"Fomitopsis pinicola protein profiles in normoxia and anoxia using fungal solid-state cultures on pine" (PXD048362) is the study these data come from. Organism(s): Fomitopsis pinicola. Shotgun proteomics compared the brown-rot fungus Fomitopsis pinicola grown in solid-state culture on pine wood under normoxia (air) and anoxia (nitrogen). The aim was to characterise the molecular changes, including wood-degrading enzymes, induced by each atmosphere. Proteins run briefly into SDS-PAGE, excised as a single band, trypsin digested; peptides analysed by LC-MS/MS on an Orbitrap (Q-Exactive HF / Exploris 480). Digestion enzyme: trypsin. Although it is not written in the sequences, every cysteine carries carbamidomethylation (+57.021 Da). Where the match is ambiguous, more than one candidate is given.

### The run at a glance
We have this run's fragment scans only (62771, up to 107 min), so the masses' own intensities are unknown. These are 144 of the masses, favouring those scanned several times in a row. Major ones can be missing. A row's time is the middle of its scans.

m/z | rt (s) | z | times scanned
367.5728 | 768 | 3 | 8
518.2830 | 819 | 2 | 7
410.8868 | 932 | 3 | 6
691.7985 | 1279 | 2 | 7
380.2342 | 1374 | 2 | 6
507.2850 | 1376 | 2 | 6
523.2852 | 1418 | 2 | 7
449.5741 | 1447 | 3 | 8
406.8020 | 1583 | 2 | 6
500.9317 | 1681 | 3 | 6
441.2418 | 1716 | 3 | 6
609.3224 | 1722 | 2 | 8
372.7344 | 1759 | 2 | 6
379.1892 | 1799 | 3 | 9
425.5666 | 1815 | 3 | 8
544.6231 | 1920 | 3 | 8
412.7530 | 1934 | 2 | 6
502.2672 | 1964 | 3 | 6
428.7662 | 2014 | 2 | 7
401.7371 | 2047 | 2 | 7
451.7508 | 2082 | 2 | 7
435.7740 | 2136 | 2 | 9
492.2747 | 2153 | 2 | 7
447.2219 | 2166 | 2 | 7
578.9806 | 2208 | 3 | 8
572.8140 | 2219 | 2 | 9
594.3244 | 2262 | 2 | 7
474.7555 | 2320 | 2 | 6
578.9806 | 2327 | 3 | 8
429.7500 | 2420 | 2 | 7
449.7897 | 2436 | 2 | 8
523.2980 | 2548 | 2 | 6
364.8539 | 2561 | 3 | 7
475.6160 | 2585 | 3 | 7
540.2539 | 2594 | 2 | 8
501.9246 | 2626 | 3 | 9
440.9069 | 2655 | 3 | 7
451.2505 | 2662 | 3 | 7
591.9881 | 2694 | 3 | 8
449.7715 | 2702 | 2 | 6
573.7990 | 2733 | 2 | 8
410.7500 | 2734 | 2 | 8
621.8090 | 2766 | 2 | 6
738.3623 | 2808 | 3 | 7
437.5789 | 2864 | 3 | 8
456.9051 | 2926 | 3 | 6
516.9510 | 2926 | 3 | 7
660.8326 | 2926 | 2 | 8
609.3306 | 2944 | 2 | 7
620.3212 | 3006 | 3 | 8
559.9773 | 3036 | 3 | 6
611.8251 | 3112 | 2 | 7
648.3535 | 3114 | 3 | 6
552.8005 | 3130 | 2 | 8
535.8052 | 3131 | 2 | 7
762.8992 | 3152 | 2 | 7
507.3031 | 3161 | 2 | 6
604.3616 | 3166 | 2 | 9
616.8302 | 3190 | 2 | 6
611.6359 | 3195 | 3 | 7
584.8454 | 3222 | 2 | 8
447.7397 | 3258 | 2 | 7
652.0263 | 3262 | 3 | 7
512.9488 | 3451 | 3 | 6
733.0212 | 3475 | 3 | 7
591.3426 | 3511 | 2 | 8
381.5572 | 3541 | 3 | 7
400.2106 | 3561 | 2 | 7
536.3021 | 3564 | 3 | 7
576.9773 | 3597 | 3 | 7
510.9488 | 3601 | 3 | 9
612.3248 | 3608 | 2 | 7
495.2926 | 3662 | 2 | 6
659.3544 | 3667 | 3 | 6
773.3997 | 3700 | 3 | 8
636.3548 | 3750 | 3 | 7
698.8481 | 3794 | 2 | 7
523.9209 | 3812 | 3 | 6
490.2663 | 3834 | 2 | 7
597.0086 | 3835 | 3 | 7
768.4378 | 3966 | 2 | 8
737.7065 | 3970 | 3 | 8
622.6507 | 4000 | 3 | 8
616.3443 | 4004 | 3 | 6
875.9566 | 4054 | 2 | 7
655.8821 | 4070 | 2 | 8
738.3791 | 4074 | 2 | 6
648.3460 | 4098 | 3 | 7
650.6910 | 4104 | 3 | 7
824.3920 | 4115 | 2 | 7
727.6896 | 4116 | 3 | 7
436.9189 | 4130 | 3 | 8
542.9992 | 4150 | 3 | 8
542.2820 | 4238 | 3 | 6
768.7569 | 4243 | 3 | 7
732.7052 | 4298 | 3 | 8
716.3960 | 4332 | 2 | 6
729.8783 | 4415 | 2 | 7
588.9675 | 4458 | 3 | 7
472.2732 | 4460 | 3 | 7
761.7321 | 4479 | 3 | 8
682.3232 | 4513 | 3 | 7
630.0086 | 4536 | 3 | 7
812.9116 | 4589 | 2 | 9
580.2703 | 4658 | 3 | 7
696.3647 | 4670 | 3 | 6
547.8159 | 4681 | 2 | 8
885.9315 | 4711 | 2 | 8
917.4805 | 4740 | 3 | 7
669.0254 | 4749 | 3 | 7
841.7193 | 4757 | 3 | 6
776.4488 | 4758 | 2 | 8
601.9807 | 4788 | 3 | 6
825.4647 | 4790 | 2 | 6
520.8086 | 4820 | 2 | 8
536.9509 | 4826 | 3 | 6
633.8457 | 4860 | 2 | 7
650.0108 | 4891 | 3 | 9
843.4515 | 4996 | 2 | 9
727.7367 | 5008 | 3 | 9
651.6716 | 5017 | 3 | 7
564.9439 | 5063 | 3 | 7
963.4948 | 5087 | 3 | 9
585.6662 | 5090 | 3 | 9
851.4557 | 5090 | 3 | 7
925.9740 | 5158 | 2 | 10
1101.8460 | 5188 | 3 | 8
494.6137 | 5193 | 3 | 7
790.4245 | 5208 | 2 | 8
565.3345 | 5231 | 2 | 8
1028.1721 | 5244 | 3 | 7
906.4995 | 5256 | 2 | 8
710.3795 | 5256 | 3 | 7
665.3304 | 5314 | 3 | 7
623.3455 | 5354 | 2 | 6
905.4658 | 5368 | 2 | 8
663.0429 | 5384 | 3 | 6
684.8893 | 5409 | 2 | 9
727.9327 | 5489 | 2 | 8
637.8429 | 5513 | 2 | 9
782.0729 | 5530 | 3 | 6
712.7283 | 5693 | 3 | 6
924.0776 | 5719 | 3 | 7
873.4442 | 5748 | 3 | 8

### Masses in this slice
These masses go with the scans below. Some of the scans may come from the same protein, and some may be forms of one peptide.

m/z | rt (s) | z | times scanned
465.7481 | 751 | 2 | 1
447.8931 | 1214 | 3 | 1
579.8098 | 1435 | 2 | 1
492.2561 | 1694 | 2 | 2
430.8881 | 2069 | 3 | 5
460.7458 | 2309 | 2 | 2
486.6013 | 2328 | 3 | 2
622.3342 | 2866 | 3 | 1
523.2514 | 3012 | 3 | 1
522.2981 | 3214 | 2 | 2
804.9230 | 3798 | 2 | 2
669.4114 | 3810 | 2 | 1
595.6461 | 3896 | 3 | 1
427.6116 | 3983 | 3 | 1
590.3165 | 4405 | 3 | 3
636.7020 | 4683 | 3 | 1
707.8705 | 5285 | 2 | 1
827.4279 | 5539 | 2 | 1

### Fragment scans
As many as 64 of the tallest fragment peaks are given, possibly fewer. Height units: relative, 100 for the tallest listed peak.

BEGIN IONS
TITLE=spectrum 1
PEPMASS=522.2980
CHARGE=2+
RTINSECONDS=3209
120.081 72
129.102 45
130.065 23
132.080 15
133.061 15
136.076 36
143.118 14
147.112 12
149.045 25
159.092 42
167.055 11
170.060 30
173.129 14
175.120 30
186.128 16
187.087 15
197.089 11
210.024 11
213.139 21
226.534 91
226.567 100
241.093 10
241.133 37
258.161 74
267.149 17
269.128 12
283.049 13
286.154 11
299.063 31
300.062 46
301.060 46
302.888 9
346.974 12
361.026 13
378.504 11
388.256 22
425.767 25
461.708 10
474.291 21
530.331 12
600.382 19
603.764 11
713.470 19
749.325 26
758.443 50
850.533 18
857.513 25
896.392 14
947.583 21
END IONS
First choice: WVAEGILQK - high, 99%
Fragment annotation:
  129.10 y1-18
  147.11 y1
  159.09 imm W
  258.16 a2
  286.15 b2
  388.26 y3
  758.44 y7
  857.51 y8

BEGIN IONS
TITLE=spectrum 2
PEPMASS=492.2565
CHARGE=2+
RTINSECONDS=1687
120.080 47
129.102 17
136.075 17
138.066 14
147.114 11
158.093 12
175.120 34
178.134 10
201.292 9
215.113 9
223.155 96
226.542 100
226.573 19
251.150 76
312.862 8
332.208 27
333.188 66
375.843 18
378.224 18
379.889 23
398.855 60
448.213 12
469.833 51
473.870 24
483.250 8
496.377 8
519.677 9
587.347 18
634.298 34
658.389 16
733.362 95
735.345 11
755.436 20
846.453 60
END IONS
First choice: HLVWDTGR - high, 99%
Fragment annotation:
  158.09 y1-17
  175.12 y1
  215.11 y2-17
  223.16 a2
  251.15 b2
  332.21 b3-18
  333.19 y3
  448.21 y4
  483.25 p-18^2
  634.30 y5
  733.36 y6
  846.45 y7

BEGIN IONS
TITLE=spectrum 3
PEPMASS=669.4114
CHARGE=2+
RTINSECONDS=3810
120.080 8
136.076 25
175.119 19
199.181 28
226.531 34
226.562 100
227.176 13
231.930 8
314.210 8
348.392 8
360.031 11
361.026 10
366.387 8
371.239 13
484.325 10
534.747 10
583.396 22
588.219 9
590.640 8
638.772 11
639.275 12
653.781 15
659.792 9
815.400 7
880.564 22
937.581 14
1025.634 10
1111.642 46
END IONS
First choice: ILSSGPTVVLPVR - high, 99%
Fragment annotation:
  175.12 y1
  199.18 a2
  227.18 b2
  314.21 b3
  371.24 y3
  484.33 y4
  583.40 y5
  880.56 y8
  937.58 y9
  1111.64 y11

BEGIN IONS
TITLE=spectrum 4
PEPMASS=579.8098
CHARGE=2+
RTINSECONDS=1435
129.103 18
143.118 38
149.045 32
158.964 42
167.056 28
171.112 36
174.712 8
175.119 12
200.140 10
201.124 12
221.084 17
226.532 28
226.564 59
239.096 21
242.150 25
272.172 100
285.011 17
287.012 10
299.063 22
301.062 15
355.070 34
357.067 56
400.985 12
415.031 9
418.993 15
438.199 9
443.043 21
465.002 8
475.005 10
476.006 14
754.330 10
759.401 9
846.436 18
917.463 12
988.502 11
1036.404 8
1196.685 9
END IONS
First choice: AVAASSTLADPR - high, 99%
Fragment annotation:
  143.12 a2
  171.11 b2
  175.12 y1
  242.15 b3
  272.17 y2
  759.40 y7
  846.44 y8
  917.46 y9
  988.50 y10

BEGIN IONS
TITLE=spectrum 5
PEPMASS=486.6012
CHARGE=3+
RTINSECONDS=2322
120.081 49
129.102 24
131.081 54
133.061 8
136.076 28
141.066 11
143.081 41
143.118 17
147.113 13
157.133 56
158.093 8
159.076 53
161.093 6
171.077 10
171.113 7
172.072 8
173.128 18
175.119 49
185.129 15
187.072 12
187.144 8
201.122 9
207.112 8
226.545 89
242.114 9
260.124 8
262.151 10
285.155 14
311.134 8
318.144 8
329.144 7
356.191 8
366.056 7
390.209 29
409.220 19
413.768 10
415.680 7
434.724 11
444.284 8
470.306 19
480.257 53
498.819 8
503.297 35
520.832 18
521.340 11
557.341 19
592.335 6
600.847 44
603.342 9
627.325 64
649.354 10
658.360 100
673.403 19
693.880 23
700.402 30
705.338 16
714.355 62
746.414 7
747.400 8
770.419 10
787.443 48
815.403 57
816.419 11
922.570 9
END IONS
First choice: AADCTLLRPTIAR - high, 99%
Fragment annotation:
  143.08 b2
  158.09 y1-17
  175.12 y1
  413.77 y7^2
  470.31 y8^2
  520.83 y9^2
  557.34 y5
  592.34 y10-17^2
  600.85 y10^2
  649.35 y11-18^2
  658.36 y11^2
  693.88 y12^2
Further peaks fit a co-eluting peptide: SATSFAFSR, 2+, precursor 487.24. Ions: b2 159.08, b3 260.12, y2 262.15, y3 409.22, y4 480.26, y5 627.33, y6 714.36, y7 815.40

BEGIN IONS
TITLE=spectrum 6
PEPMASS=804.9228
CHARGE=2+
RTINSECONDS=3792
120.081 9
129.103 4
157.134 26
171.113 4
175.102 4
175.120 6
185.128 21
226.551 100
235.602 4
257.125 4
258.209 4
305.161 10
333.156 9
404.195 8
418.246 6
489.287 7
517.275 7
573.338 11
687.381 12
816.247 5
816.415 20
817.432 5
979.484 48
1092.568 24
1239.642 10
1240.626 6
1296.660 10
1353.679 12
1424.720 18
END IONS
First choice: AIAGGFIYENPTVTR - high, 99%
Fragment annotation:
  120.08 imm F
  157.13 a2
  175.12 y1
  185.13 b2
  333.16 internal AGGF
  517.28 b6
  573.34 y5
  687.38 y6
  816.42 y7
  979.48 y8
  1092.57 y9
  1239.64 y10
  1296.66 y11
  1353.68 y12
  1424.72 y13

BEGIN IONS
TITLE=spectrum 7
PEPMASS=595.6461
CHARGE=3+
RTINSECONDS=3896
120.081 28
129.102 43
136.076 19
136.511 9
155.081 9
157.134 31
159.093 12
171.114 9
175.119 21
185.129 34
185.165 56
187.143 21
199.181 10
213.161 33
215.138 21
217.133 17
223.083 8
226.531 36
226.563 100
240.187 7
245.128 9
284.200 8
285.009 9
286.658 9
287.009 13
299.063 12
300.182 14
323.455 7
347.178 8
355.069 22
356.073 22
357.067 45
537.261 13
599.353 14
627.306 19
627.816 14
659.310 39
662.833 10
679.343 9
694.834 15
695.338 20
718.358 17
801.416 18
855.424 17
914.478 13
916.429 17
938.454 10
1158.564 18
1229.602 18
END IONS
First choice: VLLAAPFAM[+15.9949]HSWNGVR - fairly high, 90%
Fragment annotation:
  120.08 imm F
  159.09 imm W
  175.12 y1
  185.17 a2
  213.16 b2
  537.26 y9^2
  659.31 y11^2
  662.83 y12-64^2
  694.83 y12^2
  695.34 y12^2 iso1
  718.36 y6
  855.42 y7

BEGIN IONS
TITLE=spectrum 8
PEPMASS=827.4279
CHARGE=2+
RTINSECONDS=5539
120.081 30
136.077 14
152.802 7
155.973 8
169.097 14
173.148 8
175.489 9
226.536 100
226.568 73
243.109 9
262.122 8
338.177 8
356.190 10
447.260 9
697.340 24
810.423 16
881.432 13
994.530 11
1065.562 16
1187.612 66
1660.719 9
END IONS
First choice: VDFNLALASFESNVK - fairly high, 90%
Fragment annotation:
  120.08 imm F
  447.26 y4
  881.43 y8
  994.53 y9
  1065.56 y10

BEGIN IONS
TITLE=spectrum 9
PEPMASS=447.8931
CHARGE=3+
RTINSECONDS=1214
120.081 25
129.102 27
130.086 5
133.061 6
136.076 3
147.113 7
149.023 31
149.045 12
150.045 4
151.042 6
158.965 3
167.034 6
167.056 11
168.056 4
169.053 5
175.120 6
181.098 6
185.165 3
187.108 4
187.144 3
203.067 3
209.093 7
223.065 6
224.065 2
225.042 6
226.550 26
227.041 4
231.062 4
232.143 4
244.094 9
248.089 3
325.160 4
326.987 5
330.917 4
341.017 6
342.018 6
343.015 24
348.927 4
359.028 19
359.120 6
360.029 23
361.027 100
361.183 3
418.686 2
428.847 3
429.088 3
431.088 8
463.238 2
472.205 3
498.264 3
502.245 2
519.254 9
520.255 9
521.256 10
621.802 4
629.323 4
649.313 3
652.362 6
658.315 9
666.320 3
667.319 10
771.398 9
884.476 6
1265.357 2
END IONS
First choice: VDDQIIHSTGEK - fairly high, 90%
Fragment annotation:
  129.10 y1-18
  130.09 y1-17
  147.11 y1
  187.11 a2
  498.26 y9-17^2
  521.26 y5
  621.80 y11^2
  658.32 y6
  771.40 y7
  884.48 y8

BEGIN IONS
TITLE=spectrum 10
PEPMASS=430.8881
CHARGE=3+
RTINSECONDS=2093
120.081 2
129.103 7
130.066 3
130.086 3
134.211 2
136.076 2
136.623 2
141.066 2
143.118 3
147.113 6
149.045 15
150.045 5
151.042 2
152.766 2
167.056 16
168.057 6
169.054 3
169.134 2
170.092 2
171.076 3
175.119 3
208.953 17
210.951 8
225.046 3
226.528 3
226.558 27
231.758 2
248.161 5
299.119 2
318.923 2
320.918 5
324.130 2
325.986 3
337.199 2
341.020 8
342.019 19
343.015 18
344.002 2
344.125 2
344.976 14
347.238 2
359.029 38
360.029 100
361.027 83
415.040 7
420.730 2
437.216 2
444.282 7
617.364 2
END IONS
First choice: no reliable match

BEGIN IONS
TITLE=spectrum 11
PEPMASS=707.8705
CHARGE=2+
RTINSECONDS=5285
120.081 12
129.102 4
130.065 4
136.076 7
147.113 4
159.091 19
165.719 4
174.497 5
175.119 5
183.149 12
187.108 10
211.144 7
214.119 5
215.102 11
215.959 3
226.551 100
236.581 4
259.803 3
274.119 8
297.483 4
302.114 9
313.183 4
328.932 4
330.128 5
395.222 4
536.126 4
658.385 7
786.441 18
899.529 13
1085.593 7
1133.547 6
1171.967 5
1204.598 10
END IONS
First choice: DVDWIQVELAAR - high, 99%
Fragment annotation:
  159.09 imm W
  175.12 y1
  187.11 a2
  215.10 b2
  330.13 b3
  658.39 y6
  786.44 y7
  899.53 y8
  1085.59 y9

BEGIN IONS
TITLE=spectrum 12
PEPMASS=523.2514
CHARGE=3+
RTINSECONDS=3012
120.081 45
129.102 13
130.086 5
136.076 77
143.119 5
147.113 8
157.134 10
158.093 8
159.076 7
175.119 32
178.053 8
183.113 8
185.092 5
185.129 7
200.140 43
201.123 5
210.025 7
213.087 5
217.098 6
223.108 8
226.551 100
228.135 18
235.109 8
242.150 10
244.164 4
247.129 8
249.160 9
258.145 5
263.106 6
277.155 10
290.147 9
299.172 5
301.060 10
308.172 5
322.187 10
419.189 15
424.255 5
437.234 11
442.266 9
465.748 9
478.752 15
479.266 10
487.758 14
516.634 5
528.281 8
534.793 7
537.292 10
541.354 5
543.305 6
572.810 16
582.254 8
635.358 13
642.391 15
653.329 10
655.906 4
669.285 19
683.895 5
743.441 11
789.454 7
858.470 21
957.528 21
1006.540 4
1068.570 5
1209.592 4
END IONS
First choice: FDPSDENKLAEFR - fairly high, 90%
Fragment annotation:
  120.08 imm F
  158.09 y1-17
  175.12 y1
  235.11 a2
  263.11 b2
  322.19 y2
  635.36 y5
  653.33 y11^2
  1006.54 y8

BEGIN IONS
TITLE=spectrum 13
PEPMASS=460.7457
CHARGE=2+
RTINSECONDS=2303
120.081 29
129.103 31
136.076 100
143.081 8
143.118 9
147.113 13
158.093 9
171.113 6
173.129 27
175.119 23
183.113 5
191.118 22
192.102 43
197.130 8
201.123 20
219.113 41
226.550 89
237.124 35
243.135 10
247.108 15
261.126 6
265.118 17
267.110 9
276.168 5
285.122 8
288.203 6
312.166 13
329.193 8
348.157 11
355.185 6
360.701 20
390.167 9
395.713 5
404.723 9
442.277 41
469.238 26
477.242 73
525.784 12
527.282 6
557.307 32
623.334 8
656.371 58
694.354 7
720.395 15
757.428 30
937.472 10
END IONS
First choice: YTVDLGPR - high, 99%
Fragment annotation:
  136.08 imm Y
  158.09 y1-17
  175.12 y1
  237.12 a2
  247.11 b2-18
  265.12 b2
  312.17 y3-17
  329.19 y3
  442.28 y4
  557.31 y5
  656.37 y6
  757.43 y7

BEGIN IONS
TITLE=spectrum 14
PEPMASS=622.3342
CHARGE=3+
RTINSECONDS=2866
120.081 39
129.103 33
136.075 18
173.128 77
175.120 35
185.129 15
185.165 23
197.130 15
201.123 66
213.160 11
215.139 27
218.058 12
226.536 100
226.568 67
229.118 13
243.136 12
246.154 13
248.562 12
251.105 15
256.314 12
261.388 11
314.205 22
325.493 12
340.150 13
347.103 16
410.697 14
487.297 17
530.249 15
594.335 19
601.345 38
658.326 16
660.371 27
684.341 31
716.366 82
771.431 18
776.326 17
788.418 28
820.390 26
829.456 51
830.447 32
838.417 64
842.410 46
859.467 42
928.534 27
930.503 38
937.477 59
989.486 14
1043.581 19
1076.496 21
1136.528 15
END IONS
First choice: LTNHADSVVVLDNGALAR - high, 99%
Fragment annotation:
  175.12 y1
  197.13 b2-18
  215.14 b2
  246.15 y2
  410.70 b8-18^2
  487.30 y5
  601.35 y6
  716.37 y7
  820.39 b8-18
  829.46 y8
  838.42 b8
  928.53 y9
  937.48 b9

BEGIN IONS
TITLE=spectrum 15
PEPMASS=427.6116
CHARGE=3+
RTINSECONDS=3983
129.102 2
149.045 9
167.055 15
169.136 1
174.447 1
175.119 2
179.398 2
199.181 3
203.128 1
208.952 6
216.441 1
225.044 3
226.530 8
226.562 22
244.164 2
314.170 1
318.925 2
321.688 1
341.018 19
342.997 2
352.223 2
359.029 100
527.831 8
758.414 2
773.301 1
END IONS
First choice: not identified

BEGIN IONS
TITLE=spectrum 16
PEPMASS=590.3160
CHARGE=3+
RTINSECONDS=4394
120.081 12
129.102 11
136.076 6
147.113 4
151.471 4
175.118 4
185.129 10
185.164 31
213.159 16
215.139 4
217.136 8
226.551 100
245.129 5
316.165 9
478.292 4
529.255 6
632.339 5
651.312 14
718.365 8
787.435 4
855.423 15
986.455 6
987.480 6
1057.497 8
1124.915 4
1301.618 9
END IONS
Relative to scan 7, the neutral mass is about 15.99 Da lighter. Recurring here: scan 7's b2, y1, y6 and y7. Moved by the same mass, divided by the ion's charge: that scan's y9^2 to 529.26, y11^2 to 651.31.
First choice: VLLAAPFAMHSWNGVR - high, 99%
Fragment annotation:
  120.08 imm F
  175.12 y1
  185.13 internal LA
  185.16 a2
  213.16 b2
  245.13 internal PF
  316.17 y5^2
  529.26 y9^2
  651.31 y11^2
  718.37 y6
  855.42 y7
  986.46 y8
  1057.50 y9
  1301.62 y11

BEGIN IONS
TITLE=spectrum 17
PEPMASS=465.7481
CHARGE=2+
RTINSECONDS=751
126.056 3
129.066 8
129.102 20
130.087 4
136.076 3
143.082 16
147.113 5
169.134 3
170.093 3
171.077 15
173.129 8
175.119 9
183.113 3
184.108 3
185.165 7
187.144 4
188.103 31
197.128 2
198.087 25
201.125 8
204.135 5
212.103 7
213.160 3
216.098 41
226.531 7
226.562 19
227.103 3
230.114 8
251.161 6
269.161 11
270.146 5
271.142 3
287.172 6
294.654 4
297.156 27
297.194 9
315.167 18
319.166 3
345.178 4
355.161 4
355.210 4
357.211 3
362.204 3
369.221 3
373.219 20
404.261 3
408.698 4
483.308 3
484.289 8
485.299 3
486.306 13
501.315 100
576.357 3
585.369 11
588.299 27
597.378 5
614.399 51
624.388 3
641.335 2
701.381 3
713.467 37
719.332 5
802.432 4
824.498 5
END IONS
First choice: AGTLPEQSK - fairly high, 90%
Fragment annotation:
  129.07 b2
  129.10 y1-18
  130.09 y1-17
  147.11 y1
  212.10 b3-18
  230.11 b3
  294.65 y5^2
  345.18 y3-17
  362.20 y3
  588.30 y5
  701.38 y6
  802.43 y7

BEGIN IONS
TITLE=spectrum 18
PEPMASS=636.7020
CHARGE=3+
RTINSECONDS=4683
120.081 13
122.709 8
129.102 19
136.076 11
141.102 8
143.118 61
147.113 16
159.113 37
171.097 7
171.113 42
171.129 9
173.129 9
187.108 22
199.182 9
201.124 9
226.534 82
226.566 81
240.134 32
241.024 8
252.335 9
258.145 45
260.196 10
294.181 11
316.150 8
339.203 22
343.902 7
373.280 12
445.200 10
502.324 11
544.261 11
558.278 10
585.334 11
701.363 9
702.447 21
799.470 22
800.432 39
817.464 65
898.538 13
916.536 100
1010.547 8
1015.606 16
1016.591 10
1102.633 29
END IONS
First choice: TRVESLNPLVTIEALPR - fairly high, 90%
Fragment annotation:
  585.33 y5
  799.47 y7
  800.43 b7
  817.46 y15-17^2
  898.54 y8
  1010.55 b9
Further peaks fit a co-eluting peptide: GLSVVDTVEILK, 2+, precursor 636.87. Ions: y1 147.11, b2 171.11, b3 258.15, y2 260.20, y3 373.28, y4 502.32, y8 916.54, y9 1015.61, y10 1102.63

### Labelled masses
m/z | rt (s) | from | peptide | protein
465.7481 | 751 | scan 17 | AGTLPEQSK | Carrier domain-containing protein (S8F6C6)
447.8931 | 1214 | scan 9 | VDDQIIHSTGEK | Carrier domain-containing protein (S8F6C6)
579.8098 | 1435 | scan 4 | AVAASSTLADPR | Carrier domain-containing protein (S8F6C6)
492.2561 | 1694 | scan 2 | HLVWDTGR | Succinate dehydrogenase cytochrome b560 subunit (S8G691)
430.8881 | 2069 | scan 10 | unknown | -
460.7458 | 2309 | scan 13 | YTVDLGPR | Carrier domain-containing protein (S8F6C6)
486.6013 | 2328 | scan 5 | AADCTLLRPTIAR | Carrier domain-containing protein (S8F6C6)
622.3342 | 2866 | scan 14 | LTNHADSVVVLDNGALAR | Tubulin gamma chain (A0A165U0N5)
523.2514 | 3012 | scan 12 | FDPSDENKLAEFR | Carrier domain-containing protein (S8F6C6)
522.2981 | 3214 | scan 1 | WVAEGILQK | Carrier domain-containing protein (S8F6C6)
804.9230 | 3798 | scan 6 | AIAGGFIYENPTVTR | Carrier domain-containing protein (S8F6C6)
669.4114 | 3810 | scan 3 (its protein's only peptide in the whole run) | ILSSGPTVVLPVR | Uncharacterized protein (S8E1G0) (rests on one peptide)
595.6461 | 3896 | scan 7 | VLLAAPFAM[+15.9949]HSWNGVR | Succinate dehydrogenase cytochrome b560 subunit (S8G691)
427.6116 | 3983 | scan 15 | unknown | -
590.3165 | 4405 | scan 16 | VLLAAPFAMHSWNGVR | Succinate dehydrogenase cytochrome b560 subunit (S8G691)
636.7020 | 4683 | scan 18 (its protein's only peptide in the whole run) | TRVESLNPLVTIEALPR | Ubiquitin-like 1-activating enzyme E1A (S8FJA9) (rests on one peptide)
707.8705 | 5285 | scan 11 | DVDWIQVELAAR | Carrier domain-containing protein (S8F6C6)
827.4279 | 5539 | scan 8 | VDFNLALASFESNVK | Carrier domain-containing protein (S8F6C6)

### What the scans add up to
- Scans 1, 4, 5, 6, 8, 9, 11, 12, 13 and 17: 10 peptides of Carrier domain-containing protein (FOMPIDRAFT_1169721, S8F6C6, Fomitopsis schrenkii). These scans cover residues 444-455, 496-508, 642-656, 690-697, 811-825, 881-902, 939-950, 1005-1013 and 1059-1070 of its 1094 residues.
- Scans 2, 7 and 16: 2 peptides of Succinate dehydrogenase cytochrome b560 subunit (FOMPIDRAFT_1045006, S8G691, Fomitopsis schrenkii). These scans cover residues 123-146 of its 174 residues.